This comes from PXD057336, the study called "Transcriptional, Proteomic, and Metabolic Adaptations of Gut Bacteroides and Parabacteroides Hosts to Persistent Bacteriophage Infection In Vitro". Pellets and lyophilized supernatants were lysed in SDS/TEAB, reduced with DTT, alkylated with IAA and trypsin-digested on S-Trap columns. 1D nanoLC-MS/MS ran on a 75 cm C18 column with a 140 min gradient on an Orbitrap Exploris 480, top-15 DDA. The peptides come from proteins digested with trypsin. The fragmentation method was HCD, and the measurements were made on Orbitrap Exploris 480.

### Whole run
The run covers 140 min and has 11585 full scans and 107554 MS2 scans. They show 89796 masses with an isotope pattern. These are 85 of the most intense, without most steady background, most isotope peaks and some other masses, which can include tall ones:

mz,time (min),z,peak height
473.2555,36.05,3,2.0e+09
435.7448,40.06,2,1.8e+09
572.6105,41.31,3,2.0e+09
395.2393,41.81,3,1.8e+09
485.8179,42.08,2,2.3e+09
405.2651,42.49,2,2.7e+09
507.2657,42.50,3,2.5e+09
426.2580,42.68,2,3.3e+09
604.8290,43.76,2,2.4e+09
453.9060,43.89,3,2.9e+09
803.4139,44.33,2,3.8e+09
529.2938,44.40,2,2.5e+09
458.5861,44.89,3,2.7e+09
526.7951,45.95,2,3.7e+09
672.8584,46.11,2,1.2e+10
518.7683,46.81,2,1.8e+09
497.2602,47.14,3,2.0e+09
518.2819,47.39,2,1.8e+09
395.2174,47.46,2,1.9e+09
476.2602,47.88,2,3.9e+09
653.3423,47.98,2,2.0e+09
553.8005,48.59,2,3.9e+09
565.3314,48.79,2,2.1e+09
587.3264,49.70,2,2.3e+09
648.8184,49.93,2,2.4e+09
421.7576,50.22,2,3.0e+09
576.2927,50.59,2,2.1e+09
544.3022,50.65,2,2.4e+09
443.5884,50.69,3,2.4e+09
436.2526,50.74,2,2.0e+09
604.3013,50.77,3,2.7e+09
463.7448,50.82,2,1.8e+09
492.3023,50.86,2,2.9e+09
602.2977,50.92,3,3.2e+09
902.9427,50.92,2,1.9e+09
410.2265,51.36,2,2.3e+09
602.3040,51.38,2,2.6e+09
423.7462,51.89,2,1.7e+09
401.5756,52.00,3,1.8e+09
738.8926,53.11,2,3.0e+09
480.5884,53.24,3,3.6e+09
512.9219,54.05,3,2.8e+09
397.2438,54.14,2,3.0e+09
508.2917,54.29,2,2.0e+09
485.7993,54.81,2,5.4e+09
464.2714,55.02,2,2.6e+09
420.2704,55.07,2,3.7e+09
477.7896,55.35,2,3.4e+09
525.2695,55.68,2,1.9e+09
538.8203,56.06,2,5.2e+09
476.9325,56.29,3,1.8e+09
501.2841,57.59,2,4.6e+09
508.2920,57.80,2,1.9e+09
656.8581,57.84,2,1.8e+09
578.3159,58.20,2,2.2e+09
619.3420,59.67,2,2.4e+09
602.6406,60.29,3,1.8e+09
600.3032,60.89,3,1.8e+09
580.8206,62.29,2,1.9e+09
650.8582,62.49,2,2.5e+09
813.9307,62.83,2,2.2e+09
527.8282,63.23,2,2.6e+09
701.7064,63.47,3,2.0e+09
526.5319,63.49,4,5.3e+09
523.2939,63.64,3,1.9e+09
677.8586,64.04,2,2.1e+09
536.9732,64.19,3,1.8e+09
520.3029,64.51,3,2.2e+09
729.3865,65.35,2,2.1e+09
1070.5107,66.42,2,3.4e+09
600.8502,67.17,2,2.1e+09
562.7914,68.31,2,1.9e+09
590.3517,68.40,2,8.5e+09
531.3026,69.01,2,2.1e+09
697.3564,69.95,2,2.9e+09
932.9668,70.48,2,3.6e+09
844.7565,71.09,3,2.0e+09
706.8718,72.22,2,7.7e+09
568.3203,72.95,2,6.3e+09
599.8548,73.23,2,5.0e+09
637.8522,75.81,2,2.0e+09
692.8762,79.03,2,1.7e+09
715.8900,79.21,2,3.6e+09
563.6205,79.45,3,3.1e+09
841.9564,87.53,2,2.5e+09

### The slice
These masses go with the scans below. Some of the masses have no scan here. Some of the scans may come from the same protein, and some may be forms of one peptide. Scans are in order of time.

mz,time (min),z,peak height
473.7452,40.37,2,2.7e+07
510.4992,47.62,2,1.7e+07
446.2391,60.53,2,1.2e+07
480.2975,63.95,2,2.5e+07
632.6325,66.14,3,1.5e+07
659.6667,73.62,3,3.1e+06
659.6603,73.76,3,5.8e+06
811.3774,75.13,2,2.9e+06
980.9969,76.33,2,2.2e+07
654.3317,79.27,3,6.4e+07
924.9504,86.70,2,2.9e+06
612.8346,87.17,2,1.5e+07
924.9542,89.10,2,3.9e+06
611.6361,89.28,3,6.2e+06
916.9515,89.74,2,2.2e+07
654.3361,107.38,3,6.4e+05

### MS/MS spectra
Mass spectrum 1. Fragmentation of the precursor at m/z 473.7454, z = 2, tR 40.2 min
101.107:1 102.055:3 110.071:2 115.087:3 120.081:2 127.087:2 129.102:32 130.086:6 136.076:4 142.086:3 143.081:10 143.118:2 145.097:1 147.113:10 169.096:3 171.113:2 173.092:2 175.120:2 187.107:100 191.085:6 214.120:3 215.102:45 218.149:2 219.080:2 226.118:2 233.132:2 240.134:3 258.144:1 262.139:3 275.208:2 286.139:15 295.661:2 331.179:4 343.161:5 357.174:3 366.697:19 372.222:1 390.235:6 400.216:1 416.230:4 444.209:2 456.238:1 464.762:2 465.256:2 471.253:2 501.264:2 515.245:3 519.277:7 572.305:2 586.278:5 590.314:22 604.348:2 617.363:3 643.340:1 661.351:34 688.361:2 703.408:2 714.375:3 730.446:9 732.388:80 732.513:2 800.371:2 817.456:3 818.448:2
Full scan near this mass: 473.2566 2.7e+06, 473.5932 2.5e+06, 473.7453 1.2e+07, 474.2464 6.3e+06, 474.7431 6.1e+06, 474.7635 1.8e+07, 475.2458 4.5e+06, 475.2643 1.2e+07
Proposed peptide: DVAAAEKDK (confident, 99%)
From: Ferritin (DWX27_07685, A0A412PB39, Bacteroides intestinalis)
Ions assigned:
immonium K: 101.107
immonium E: 102.055
int(AA-CO): 115.087
y1-H2O: 129.102
y1-NH3: 130.086
int(AA): 143.081
int(VA-CO): 143.118
y1: 147.113
int(VA): 171.113
a2: 187.107
int(AAA): 214.120
b2: 215.102
a3: 258.144
y2: 262.139
b3: 286.139
y5(2+): 295.661
y6(2+): 331.179
int(AAAE): 343.161
b4: 357.174
y7(2+): 366.697
y3-H2O: 372.222
y3: 390.235
int(AAEK): 400.216
y8(2+): 416.230
int(AEKD): 444.209
y4-H2O: 501.264
y4: 519.277
y5-H2O: 572.305
y5: 590.314
y6-H2O: 643.340
y6: 661.351
y7-H2O: 714.375
y7: 732.388
b8: 800.371

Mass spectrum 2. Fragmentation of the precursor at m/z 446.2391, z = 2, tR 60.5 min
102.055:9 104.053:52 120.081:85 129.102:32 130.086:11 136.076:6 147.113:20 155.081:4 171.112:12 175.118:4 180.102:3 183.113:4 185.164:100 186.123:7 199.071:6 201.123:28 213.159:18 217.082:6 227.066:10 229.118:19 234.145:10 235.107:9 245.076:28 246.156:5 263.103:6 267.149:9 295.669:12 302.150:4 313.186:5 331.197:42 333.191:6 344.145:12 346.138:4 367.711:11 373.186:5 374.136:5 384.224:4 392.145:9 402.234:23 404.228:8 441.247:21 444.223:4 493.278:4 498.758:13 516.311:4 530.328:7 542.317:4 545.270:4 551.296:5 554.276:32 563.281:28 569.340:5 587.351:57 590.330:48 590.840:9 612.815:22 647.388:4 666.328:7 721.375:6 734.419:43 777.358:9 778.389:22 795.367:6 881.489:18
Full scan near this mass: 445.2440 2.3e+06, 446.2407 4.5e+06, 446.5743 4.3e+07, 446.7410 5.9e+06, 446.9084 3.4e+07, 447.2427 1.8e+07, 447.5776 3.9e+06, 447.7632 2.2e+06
Proposed peptide: LGMPGFAAK (confident, 99%)
From: Probable dual-specificity RNA methyltransferase RlmN (rlmN, A0A415A8N4, Bacteroides intestinalis)
Ions assigned:
immonium M: 104.053
immonium F: 120.081
y1-H2O: 129.102
y1-NH3: 130.086
y1: 147.113
b2: 171.112
y2-NH3: 201.123
y6(2+): 295.669
b3: 302.150
int(PGFA): 373.186
int(PGFAA): 444.223
y5: 493.278
y6: 590.330
y7: 721.375
y8: 778.389
Looks chimeric with: LVEDFFGKAPSK (3+), giving b2 213.159, y2 234.145, y3 331.197, y4 402.234, y5 530.328, y6 587.351, y7 734.419, y8 881.489

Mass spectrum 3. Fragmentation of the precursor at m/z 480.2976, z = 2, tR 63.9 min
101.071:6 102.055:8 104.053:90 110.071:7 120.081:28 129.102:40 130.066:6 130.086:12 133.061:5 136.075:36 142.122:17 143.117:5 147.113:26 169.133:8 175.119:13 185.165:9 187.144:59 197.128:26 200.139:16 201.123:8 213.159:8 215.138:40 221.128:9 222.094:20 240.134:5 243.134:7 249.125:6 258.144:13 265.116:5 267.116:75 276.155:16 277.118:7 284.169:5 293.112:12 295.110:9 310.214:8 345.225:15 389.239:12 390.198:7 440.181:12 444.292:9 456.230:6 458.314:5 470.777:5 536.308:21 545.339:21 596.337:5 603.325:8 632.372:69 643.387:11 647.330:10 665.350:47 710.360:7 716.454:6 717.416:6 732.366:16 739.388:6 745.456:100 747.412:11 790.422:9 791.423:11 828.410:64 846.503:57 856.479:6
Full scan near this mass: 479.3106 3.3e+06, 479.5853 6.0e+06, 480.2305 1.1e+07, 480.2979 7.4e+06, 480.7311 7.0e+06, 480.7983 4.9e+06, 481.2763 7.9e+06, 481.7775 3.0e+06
Proposed peptide: ITLSTVGLR (confident, 99%)
From: Probable dual-specificity RNA methyltransferase RlmN (rlmN, A0A415A8N4, Bacteroides intestinalis)
Ions assigned:
y1: 175.119
a2: 187.144
b2-H2O: 197.128
b2: 215.138
int(TVG-H2O): 240.134
int(TVG): 258.144
b3-H2O: 310.214
y3: 345.225
y4: 444.292
y5: 545.339
y6: 632.372
y7: 745.456
y8: 846.503
Looks chimeric with: MYEFLEK (2+), giving y1 147.113, y2 276.155, b2 295.110, y3 389.239, y4 536.308, y5 665.350, y6 828.410

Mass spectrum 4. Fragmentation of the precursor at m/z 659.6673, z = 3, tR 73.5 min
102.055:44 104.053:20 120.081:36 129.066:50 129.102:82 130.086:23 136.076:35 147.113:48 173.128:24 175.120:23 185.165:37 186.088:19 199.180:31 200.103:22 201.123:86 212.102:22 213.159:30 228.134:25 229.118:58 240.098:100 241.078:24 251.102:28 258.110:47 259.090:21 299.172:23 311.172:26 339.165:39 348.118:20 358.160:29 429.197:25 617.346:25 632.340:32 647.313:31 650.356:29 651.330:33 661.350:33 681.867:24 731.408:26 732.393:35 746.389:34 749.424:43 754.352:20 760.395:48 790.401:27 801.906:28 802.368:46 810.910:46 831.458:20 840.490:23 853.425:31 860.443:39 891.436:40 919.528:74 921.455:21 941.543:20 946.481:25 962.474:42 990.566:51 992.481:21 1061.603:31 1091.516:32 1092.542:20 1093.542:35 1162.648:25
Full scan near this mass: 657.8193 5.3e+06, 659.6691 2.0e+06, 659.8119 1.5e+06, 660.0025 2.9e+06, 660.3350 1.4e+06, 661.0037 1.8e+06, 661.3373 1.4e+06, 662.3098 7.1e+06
Proposed peptide: EQVEEEATAAGIVDM(ox)IKK (confident, 99%)
From: Ferritin (DWX27_07685, A0A412PB39, Bacteroides intestinalis)
Ions assigned:
a1: 102.055
immonium M: 104.053
int(AG): 129.066
y1-H2O: 129.102
y1-NH3: 130.086
y1: 147.113
int(IV-CO): 185.165
int(AAG): 200.103
int(VE-CO): 201.123
int(IV): 213.159
int(QV): 228.134
int(VE): 229.118
b2-H2O: 240.098
b2: 258.110
int(EE): 259.090
b3-H2O: 339.165
int(VEE): 358.160
y12(2+): 617.346
y5-H2O: 632.340
y5: 650.356
y13(2+): 681.867
y6-H2O: 731.408
y6-NH3: 732.393
y14(2+): 746.389
y6: 749.424
y15-H2O(2+): 801.906
y15(2+): 810.910
y16(2+): 860.443
y8: 919.528
y9: 990.566
y10: 1061.603
y11: 1162.648

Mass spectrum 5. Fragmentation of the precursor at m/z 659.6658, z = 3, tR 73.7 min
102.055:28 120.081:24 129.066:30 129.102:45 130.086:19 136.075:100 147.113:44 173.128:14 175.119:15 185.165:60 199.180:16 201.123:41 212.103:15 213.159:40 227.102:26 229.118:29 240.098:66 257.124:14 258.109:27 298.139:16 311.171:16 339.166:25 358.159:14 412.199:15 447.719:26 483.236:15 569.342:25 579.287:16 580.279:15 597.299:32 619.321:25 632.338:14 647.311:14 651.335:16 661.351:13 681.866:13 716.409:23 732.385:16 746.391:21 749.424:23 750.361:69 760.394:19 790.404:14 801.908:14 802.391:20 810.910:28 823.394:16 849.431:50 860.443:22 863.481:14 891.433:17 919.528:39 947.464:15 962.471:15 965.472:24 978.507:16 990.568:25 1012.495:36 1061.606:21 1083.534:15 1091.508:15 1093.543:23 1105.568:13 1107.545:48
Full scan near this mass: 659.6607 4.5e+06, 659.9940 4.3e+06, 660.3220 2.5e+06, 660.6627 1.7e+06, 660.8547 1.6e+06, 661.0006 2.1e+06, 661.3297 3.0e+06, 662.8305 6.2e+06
Same precursor as scan 4 and at about the same time. Recurring here: scan 4's y6, y8, y9, y10, y13(2+), y14(2+), y15(2+) and y16(2+).
Proposed peptide: EQVEEEATAAGIVDM(ox)IKK (confident, 99%)
From: Ferritin (DWX27_07685, A0A412PB39, Bacteroides intestinalis)
Ions assigned:
a1: 102.055
y1-H2O: 129.102
y1-NH3: 130.086
y1: 147.113
b2-H2O: 240.098
b2: 258.109
b3-H2O: 339.166
int(VEE): 358.159
y5-H2O: 632.338
y13(2+): 681.866
y14(2+): 746.391
y6: 749.424
y15-H2O(2+): 801.908
y15-NH3(2+): 802.391
y15(2+): 810.910
y16(2+): 860.443
y8: 919.528
y9: 990.568
y10: 1061.606
Looks chimeric with: QQPAATPEAAYVMC(cam)QAIK (3+), giving b2 257.124, b6 597.299, y5 619.321, y6 750.361, b8 823.394, y7 849.431, b10 965.472, y8 1012.495, y9 1083.534

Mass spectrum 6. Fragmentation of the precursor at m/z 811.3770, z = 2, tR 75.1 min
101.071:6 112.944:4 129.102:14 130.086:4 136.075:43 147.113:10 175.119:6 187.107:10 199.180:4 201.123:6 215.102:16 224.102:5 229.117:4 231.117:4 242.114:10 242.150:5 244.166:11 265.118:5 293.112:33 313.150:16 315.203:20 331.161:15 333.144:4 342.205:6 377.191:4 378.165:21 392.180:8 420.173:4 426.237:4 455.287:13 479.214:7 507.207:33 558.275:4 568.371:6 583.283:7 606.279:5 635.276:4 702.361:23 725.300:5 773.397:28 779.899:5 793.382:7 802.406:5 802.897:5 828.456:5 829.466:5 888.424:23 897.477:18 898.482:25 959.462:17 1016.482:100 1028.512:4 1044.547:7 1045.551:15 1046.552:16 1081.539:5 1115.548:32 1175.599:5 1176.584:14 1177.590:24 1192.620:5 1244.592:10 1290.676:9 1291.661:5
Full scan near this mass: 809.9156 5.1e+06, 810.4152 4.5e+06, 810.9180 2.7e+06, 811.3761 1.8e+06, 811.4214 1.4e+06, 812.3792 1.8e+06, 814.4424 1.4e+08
Proposed peptide: DVYEVGADAPVEAMR (confident, 99%)
From: Probable dual-specificity RNA methyltransferase RlmN (rlmN, A0A415A8N4, Bacteroides intestinalis)
Ions assigned:
immonium Y: 136.075
y1: 175.119
a2: 187.107
int(EV-CO): 201.123
b2: 215.102
int(EV): 229.117
int(YE-CO): 265.118
int(YE): 293.112
y3: 377.191
b3: 378.165
int(VYE): 392.180
a4: 479.214
b4: 507.207
y11(2+): 558.275
b5: 606.279
y6: 702.361
y7: 773.397
y8: 888.424
y9: 959.462
y10: 1016.482
y11: 1115.548
y12: 1244.592

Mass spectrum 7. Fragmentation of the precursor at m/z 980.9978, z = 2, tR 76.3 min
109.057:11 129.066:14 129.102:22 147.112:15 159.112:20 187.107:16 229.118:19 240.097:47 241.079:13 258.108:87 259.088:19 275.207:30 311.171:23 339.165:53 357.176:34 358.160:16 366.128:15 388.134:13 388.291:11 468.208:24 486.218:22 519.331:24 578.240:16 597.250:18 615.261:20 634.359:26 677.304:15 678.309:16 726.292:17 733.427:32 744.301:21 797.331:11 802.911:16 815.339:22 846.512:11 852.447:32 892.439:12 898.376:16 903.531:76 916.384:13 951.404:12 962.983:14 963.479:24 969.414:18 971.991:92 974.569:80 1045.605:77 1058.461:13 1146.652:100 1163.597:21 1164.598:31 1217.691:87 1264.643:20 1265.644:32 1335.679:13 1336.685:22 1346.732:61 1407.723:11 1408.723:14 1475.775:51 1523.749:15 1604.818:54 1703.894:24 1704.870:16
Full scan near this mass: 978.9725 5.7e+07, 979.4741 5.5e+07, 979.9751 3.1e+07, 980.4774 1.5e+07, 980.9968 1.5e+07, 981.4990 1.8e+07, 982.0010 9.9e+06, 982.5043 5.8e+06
Against scan 5, this peptide measures about 15.99 Da lighter. Shared peaks include scan 5's b2 and y1. Shifted by that mass, divided by the ion's charge: scan 5's y6 to 733.427, y8 to 903.531, y9 to 974.569, y10 to 1045.605, y15(2+) to 802.911.
Proposed peptide: EQVEEEATAAGIVDMIKK (confident, 99%)
From: Ferritin (DWX27_07685, A0A412PB39, Bacteroides intestinalis)
Ions assigned:
int(AG): 129.066
y1-H2O: 129.102
y1: 147.112
int(VE): 229.118
b2-H2O: 240.097
b2-NH3: 241.079
b2: 258.108
y2: 275.207
b3-H2O: 339.165
b3: 357.176
int(VEE): 358.160
int(EEE): 388.134
y3: 388.291
b4-H2O: 468.208
b4: 486.218
y4: 519.331
b5-H2O: 597.250
b5: 615.261
y5: 634.359
b6-H2O: 726.292
y6: 733.427
b6: 744.301
b7-H2O: 797.331
y15(2+): 802.911
b7: 815.339
y7: 846.512
y16(2+): 852.447
b8-H2O: 898.376
y8: 903.531
b8: 916.384
b9-H2O: 969.414
precursor-H2O(2+): 971.991
y9: 974.569
y10: 1045.605
b10: 1058.461
y11: 1146.652
y12: 1217.691
y13: 1346.732
y14: 1475.775
y15: 1604.818
y16: 1703.894

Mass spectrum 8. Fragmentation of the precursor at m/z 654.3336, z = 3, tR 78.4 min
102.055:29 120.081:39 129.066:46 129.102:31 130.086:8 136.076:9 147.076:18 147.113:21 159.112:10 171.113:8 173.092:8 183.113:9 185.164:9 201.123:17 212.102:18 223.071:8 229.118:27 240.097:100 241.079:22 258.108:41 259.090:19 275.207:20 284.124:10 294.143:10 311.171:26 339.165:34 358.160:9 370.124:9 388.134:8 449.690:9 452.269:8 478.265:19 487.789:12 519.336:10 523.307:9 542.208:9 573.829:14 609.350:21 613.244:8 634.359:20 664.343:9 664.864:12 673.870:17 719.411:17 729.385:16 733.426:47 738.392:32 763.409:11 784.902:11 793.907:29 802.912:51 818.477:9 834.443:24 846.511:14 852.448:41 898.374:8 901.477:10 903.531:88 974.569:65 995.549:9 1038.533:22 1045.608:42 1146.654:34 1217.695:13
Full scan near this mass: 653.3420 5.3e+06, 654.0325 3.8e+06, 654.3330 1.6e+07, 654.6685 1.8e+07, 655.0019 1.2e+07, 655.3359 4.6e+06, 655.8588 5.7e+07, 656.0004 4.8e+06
Same neutral mass as scan 7, at another charge, but 2 min later. Recurring here: that scan's y7, y8, y9, y10, y11, y12, y15(2+) and y16(2+).
Proposed peptide: EQVEEEATAAGIVDMIKK (confident, 99%)
From: Ferritin (DWX27_07685, A0A412PB39, Bacteroides intestinalis)
Ions assigned:
a1: 102.055
int(AG): 129.066
y1-H2O: 129.102
y1-NH3: 130.086
y1: 147.113
int(AT): 173.092
int(VE-CO): 201.123
int(VE): 229.118
b2-H2O: 240.097
b2-NH3: 241.079
b2: 258.108
int(EE): 259.090
y2: 275.207
b3-H2O: 339.165
int(VEE): 358.160
int(EEE-H2O): 370.124
int(EEE): 388.134
y8(2+): 452.269
y9(2+): 487.789
y4: 519.336
y10(2+): 523.307
y11(2+): 573.829
y12(2+): 609.350
y5: 634.359
y13-H2O(2+): 664.864
y13(2+): 673.870
y14-H2O(2+): 729.385
y6: 733.426
y14(2+): 738.392
y15-H2O(2+): 793.907
y15(2+): 802.912
y7: 846.511
y16(2+): 852.448
b8-H2O: 898.374
y8: 903.531
y9: 974.569
y10: 1045.608
y11: 1146.654
y12: 1217.695
Looks chimeric with: LGVGFAVNNAFAK (2+), giving b2 171.113, y6 664.343, y7 763.409, y8 834.443, y10 1038.533

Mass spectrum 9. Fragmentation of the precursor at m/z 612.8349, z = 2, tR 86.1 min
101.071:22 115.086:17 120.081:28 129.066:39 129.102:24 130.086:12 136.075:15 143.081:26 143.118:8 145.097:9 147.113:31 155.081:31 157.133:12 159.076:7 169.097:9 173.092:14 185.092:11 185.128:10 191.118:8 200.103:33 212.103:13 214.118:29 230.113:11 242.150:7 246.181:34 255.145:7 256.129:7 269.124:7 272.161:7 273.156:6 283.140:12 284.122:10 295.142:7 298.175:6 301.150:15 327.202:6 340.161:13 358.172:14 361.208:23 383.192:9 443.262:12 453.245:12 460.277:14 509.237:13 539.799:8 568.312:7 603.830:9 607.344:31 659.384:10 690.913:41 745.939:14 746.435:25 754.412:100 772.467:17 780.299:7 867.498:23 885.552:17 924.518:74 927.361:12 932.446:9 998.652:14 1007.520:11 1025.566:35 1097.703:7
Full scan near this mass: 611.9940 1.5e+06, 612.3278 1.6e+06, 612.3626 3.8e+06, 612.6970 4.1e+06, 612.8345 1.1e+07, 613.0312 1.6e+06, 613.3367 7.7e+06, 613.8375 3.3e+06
Proposed peptide: AGATGIFFVDVK (confident, 99%)
From: Ferritin (DWX27_07685, A0A412PB39, Bacteroides intestinalis)
Ions assigned:
a2: 101.071
immonium F: 120.081
b2: 129.066
y1-H2O: 129.102
y1-NH3: 130.086
int(AT-CO): 145.097
y1: 147.113
int(AT-H2O): 155.081
int(TG): 159.076
int(AT): 173.092
b3: 200.103
int(GAT-H2O): 212.103
int(GAT): 230.113
y2: 246.181
int(TGI): 272.161
a4: 273.156
b4-H2O: 283.140
int(FF): 295.142
b4: 301.150
b5-H2O: 340.161
b5: 358.172
y3: 361.208
b6-H2O: 453.245
y4: 460.277
int(FFVD): 509.237
y10-H2O(2+): 539.799
y11-H2O(2+): 568.312
precursor-H2O(2+): 603.830
y5: 607.344
y6: 754.412
y7: 867.498
y8: 924.518
y9: 1025.566

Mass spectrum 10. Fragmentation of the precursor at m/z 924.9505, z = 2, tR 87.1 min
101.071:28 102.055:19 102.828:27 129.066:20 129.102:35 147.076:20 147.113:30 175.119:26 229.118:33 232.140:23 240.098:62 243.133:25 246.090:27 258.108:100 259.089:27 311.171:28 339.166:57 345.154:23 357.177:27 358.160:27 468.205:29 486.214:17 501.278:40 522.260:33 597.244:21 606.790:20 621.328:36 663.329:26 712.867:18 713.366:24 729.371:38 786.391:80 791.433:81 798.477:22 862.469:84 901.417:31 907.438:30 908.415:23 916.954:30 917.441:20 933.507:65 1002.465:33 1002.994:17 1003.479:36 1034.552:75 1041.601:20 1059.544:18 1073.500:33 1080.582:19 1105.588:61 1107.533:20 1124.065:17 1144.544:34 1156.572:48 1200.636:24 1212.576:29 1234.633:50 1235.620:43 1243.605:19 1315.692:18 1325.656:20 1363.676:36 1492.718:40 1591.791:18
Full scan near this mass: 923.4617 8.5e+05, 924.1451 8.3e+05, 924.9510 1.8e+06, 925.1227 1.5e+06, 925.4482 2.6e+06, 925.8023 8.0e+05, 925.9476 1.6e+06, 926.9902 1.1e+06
Against scan 5, the neutral mass is about 128.09 Da lighter. The peaks in common include that scan's b2 and y1. Shifted by that mass: that scan's y6 to 621.328 (y5 here), y8 to 791.433 (y7 here), y9 to 862.469 (y8 here), y10 to 933.507 (y9 here).
Proposed peptide: EQVEEEATAAGIVDM(ox)IK (confident, 99%)
From: Ferritin (DWX27_07685, A0A412PB39, Bacteroides intestinalis)
Ions assigned:
immonium Q: 101.071
a1: 102.055
int(AG): 129.066
y1-H2O: 129.102
y1: 147.113
int(VE): 229.118
b2-H2O: 240.098
b2: 258.108
b3-H2O: 339.166
b3: 357.177
int(VEE): 358.160
b4-H2O: 468.205
b4: 486.214
y4: 522.260
y5: 621.328
y7: 791.433
y8: 862.469
y9: 933.507
y10: 1034.552
y11: 1105.588
y12: 1234.633
y13: 1363.676
y14: 1492.718
y15: 1591.791

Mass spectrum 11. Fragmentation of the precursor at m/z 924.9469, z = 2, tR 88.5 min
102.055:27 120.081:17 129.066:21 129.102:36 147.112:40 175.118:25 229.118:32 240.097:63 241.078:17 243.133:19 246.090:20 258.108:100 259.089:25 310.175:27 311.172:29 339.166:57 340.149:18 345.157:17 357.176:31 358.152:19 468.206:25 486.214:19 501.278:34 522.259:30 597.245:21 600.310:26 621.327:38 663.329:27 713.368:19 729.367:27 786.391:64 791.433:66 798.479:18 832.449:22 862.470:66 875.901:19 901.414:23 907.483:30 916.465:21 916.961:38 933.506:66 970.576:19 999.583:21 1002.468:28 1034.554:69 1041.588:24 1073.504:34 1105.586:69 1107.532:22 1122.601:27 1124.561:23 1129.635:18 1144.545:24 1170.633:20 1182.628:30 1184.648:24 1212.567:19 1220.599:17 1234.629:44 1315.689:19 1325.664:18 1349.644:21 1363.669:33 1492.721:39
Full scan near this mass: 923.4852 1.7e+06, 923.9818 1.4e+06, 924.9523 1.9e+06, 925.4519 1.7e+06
The same precursor as scan 10. Shared peaks include that scan's y7, y8, y9, y10, y11, y12, y13 and y14.
Proposed peptide: EQVEEEATAAGIVDM(ox)IK (confident, 99%)
From: Ferritin (DWX27_07685, A0A412PB39, Bacteroides intestinalis)
Ions assigned:
a1: 102.055
int(AG): 129.066
y1-H2O: 129.102
y1: 147.112
int(VE): 229.118
b2-H2O: 240.097
b2-NH3: 241.078
b2: 258.108
b3-H2O: 339.166
b3-NH3: 340.149
b3: 357.176
b4-H2O: 468.206
b4: 486.214
y4: 522.259
b5-H2O: 597.245
y5: 621.327
y7: 791.433
y8: 862.470
y9: 933.506
y10: 1034.554
y11-CH4SO: 1041.588
y11: 1105.586
y12-CH4SO: 1170.633
y12: 1234.629
y13: 1363.669
y14: 1492.721

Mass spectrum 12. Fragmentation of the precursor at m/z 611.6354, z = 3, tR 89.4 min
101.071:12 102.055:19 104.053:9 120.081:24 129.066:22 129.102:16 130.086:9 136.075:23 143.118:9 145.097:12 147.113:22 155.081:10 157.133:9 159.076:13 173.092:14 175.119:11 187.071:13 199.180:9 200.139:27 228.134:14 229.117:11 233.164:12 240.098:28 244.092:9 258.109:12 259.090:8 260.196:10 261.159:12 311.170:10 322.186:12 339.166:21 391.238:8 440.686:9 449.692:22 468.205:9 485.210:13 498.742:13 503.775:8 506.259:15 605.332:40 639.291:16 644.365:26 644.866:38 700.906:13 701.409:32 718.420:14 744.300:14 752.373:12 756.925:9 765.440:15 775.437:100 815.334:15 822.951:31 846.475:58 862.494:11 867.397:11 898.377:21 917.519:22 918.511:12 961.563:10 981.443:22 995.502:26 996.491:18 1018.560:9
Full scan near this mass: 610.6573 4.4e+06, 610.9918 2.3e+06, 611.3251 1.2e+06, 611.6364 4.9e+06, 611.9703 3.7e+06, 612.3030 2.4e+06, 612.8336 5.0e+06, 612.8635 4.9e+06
Against scan 11, this peptide measures about 15.99 Da lighter. Shared peaks include scan 11's b2 and y1. Moved by the same mass: that scan's y4 to 506.259, y5 to 605.332, y7 to 775.437, y8 to 846.475, y9 to 917.519.
Proposed peptide: EQVEEEATAAGIVDMIK (confident, 99%)
From: Ferritin (DWX27_07685, A0A412PB39, Bacteroides intestinalis)
Ions assigned:
immonium Q: 101.071
a1: 102.055
immonium M: 104.053
int(AG): 129.066
y1-H2O: 129.102
y1-NH3: 130.086
int(AT-CO): 145.097
y1: 147.113
int(AT-H2O): 155.081
int(AT): 173.092
int(QV-CO): 200.139
int(QV): 228.134
int(VE): 229.117
b2-H2O: 240.098
b2: 258.109
int(EE): 259.090
y2: 260.196
b3-H2O: 339.166
y3: 391.238
b4-H2O: 468.205
y4: 506.259
y5: 605.332
y6: 718.420
b6: 744.300
y7: 775.437
b7: 815.334
y8: 846.475
b8-H2O: 898.377
y9: 917.519
y10: 1018.560

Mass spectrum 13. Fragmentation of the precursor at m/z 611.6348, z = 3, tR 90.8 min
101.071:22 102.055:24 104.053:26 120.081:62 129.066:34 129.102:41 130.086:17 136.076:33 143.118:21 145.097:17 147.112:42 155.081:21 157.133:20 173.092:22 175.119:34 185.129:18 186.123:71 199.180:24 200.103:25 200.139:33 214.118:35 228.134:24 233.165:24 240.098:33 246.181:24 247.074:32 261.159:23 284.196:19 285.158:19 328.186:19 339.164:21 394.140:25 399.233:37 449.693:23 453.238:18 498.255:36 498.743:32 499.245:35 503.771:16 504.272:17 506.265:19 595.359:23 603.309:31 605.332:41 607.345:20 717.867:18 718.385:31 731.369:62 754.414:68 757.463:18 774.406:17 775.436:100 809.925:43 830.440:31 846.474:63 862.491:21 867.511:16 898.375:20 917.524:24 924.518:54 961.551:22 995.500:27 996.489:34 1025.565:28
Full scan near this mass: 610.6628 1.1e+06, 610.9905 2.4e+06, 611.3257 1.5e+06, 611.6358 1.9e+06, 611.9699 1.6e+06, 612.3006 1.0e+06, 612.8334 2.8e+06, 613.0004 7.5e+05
Same precursor as scan 12. The peaks in common include that scan's y1, y4, y5, y7 and y8.
Proposed peptide: EQVEEEATAAGIVDMIK (fairly confident, 90%)
From: Ferritin (DWX27_07685, A0A412PB39, Bacteroides intestinalis)
Ions assigned:
immonium Q: 101.071
a1: 102.055
immonium M: 104.053
y1-H2O: 129.102
y1-NH3: 130.086
y1: 147.112
int(AAG): 200.103
b2-H2O: 240.098
int(IVD): 328.186
b3-H2O: 339.164
y4: 506.265
y5: 605.332
y7: 775.436
y8: 846.474
b8-H2O: 898.375

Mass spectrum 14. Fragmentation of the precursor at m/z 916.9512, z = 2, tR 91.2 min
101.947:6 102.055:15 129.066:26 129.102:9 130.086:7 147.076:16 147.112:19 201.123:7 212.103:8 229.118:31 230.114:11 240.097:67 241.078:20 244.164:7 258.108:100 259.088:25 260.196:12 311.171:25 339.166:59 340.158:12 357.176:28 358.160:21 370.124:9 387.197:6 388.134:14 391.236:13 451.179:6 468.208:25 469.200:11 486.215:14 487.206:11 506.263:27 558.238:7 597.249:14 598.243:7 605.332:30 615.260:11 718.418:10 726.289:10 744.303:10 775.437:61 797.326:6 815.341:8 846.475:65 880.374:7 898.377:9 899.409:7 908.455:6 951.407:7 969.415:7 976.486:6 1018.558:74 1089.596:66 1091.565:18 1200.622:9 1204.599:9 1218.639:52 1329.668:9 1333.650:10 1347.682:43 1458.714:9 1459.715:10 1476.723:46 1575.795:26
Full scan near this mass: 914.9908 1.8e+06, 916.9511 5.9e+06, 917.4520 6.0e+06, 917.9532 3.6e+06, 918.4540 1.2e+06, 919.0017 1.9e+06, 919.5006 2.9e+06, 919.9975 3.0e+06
Same neutral mass as scan 12, in a different charge state, but 2 min later. Shared peaks include that scan's y2, y3, y4, y5, y6, y7, y8 and y10.
Proposed peptide: EQVEEEATAAGIVDMIK (confident, 99%)
From: Ferritin (DWX27_07685, A0A412PB39, Bacteroides intestinalis)
Ions assigned:
a1: 102.055
int(AG): 129.066
y1-H2O: 129.102
y1-NH3: 130.086
y1: 147.112
int(VE-CO): 201.123
int(VE): 229.118
a2: 230.114
b2-H2O: 240.097
b2-NH3: 241.078
b2: 258.108
y2: 260.196
b3-H2O: 339.166
b3: 357.176
int(VEE): 358.160
int(EEE-H2O): 370.124
int(EEE): 388.134
y3: 391.236
b4-H2O: 468.208
b4: 486.215
int(VEEE): 487.206
y4: 506.263
b5-H2O: 597.249
y5: 605.332
b5: 615.260
y6: 718.418
b6-H2O: 726.289
b6: 744.303
y7: 775.437
b7-H2O: 797.326
b7: 815.341
y8: 846.475
b8-H2O: 898.377
b9-H2O: 969.415
y10: 1018.558
y11: 1089.596
y12-H2O: 1200.622
y12: 1218.639
y13-H2O: 1329.668
y13: 1347.682
y14-H2O: 1458.714
y14-H2O+i: 1459.715
y14: 1476.723
y15: 1575.795

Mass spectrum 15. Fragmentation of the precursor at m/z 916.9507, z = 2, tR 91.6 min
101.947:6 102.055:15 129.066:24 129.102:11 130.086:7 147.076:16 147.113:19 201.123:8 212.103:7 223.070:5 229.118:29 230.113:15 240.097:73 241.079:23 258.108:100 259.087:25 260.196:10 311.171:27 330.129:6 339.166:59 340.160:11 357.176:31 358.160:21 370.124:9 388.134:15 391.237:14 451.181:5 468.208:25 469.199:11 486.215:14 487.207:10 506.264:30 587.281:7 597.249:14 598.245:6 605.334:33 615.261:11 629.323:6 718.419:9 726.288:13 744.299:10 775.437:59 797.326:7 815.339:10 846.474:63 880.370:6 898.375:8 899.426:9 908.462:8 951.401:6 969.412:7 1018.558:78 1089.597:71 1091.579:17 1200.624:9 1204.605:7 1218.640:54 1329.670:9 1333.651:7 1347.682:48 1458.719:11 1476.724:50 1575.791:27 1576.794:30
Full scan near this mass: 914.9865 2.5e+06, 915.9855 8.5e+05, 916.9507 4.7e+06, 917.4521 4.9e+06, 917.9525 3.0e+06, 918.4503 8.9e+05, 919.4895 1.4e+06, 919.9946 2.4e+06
Same precursor as scan 14 and at about the same time. Recurring here: scan 14's y7, y8, y10, y11, y12, y13, y14 and y15.
Proposed peptide: EQVEEEATAAGIVDMIK (confident, 99%)
From: Ferritin (DWX27_07685, A0A412PB39, Bacteroides intestinalis)
Ions assigned:
a1: 102.055
int(AG): 129.066
y1-H2O: 129.102
y1-NH3: 130.086
y1: 147.113
int(VE-CO): 201.123
int(VE): 229.118
a2: 230.113
b2-H2O: 240.097
b2-NH3: 241.079
b2: 258.108
y2: 260.196
int(EEA): 330.129
b3-H2O: 339.166
b3: 357.176
int(VEE): 358.160
int(EEE-H2O): 370.124
int(EEE): 388.134
y3: 391.237
b4-H2O: 468.208
b4: 486.215
y4: 506.264
b5-H2O: 597.249
y5: 605.334
b5: 615.261
y6: 718.419
b6-H2O: 726.288
b6: 744.299
y7: 775.437
b7-H2O: 797.326
b7: 815.339
y8: 846.474
b8-H2O: 898.375
b9-H2O: 969.412
y10: 1018.558
y11: 1089.597
y12-H2O: 1200.624
y12: 1218.640
y13-H2O: 1329.670
y13: 1347.682
y14-H2O: 1458.719
y14: 1476.724
y15: 1575.791
y15+i: 1576.794

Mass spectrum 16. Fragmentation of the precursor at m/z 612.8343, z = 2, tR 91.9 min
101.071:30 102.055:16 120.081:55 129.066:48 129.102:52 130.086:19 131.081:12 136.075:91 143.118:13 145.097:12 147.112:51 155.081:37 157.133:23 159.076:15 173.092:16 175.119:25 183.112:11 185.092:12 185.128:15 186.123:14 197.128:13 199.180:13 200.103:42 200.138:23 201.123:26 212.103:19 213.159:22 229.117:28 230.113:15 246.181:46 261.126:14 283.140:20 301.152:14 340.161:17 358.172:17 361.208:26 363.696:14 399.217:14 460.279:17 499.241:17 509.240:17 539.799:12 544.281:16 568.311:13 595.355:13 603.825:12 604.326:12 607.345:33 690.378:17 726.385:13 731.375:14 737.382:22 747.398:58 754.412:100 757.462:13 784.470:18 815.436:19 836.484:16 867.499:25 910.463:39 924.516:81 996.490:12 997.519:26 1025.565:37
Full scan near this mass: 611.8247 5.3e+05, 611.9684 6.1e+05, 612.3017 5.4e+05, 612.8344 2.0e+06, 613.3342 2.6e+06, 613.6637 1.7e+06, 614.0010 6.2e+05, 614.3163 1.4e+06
The same precursor as scan 9, but 6 min later. Shared peaks include that scan's y2, y3, y4, y5, y6, y7, y8 and y9.
Proposed peptide: AGATGIFFVDVK (confident, 99%)
From: Ferritin (DWX27_07685, A0A412PB39, Bacteroides intestinalis)
Ions assigned:
a2: 101.071
immonium F: 120.081
b2: 129.066
y1-H2O: 129.102
y1-NH3: 130.086
int(TG-CO): 131.081
int(AT-CO): 145.097
y1: 147.112
int(AT-H2O): 155.081
int(TG): 159.076
int(AT): 173.092
b3: 200.103
int(GAT-H2O): 212.103
int(GAT): 230.113
y2: 246.181
b4-H2O: 283.140
b4: 301.152
b5-H2O: 340.161
b5: 358.172
y3: 361.208
y4: 460.279
int(FFVD): 509.240
y10-H2O(2+): 539.799
y11-H2O(2+): 568.311
precursor-H2O(2+): 603.825
precursor-NH3(2+): 604.326
y5: 607.345
y6-NH3: 737.382
y6: 754.412
y7: 867.499
y8: 924.516
y9: 1025.565
Looks chimeric with: M(ox)LSPVLSALYGSSLQQK (3+), giving b2 261.126, b5 544.281, y6 690.378, y7 747.398, b8 815.436, y8 910.463

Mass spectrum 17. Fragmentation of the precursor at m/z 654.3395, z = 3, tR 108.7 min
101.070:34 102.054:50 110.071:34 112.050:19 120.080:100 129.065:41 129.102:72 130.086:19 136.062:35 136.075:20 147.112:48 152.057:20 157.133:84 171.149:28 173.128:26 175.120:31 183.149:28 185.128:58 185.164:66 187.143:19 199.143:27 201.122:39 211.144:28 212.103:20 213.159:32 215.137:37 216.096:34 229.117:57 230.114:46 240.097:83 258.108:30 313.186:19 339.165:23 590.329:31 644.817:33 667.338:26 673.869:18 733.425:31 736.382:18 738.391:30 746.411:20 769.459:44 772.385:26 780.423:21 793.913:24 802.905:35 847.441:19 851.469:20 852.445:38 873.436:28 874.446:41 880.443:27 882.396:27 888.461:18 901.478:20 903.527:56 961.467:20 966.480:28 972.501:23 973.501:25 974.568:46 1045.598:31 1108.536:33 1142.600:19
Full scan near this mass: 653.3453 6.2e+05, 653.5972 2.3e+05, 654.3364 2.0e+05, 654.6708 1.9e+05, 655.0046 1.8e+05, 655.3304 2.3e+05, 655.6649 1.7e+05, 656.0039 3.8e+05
The same neutral mass as scan 7, in a different charge state, but 32 min later. Shared peaks include that scan's b2, y1, y6, y8, y9, y10, y15(2+) and y16(2+).
Proposed peptide: EQVEEEATAAGIVDMIKK (fairly confident, 90%)
From: Ferritin (DWX27_07685, A0A412PB39, Bacteroides intestinalis)
Ions assigned:
immonium Q: 101.070
a1: 102.054
y1-H2O: 129.102
y1-NH3: 130.086
y1: 147.112
a2: 230.114
b2-H2O: 240.097
b2: 258.108
int(AAGI): 313.186
b3-H2O: 339.165
y13(2+): 673.869
y6: 733.425
y14(2+): 738.391
y15-H2O(2+): 793.913
y15(2+): 802.905
y16(2+): 852.445
y8: 903.527
y9: 974.568
y10: 1045.598

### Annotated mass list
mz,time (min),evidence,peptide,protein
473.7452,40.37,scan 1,DVAAAEKDK,Ferritin (A0A412PB39)
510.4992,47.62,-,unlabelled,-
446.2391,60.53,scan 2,LGMPGFAAK,rlmN
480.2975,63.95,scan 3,ITLSTVGLR,rlmN
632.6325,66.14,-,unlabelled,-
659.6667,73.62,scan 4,EQVEEEATAAGIVDM(ox)IKK,Ferritin (A0A412PB39)
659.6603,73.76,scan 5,EQVEEEATAAGIVDM(ox)IKK,Ferritin (A0A412PB39)
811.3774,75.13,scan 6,DVYEVGADAPVEAMR,rlmN
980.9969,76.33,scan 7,EQVEEEATAAGIVDMIKK,Ferritin (A0A412PB39)
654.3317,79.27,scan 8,EQVEEEATAAGIVDMIKK,Ferritin (A0A412PB39)
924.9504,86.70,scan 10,EQVEEEATAAGIVDM(ox)IK,Ferritin (A0A412PB39)
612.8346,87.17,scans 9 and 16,AGATGIFFVDVK,Ferritin (A0A412PB39)
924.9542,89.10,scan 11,EQVEEEATAAGIVDM(ox)IK,Ferritin (A0A412PB39)
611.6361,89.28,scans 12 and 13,EQVEEEATAAGIVDMIK,Ferritin (A0A412PB39)
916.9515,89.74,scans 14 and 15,EQVEEEATAAGIVDMIK,Ferritin (A0A412PB39)
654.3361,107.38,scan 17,EQVEEEATAAGIVDMIKK,Ferritin (A0A412PB39)

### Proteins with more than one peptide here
- Scans 1, 4, 5, 7, 8, 9, 10, 11, 12, 13, 14, 15, 16 and 17: 4 peptides of Ferritin (DWX27_07685, A0A412PB39, Bacteroides intestinalis). These scans cover residues 106-114 and 126-155 of its 159 residues.
- Scans 2, 3 and 6: 3 peptides of Probable dual-specificity RNA methyltransferase RlmN (rlmN, A0A415A8N4, Bacteroides intestinalis). These scans cover residues 21-29, 59-73 and 186-194 of its 346 residues.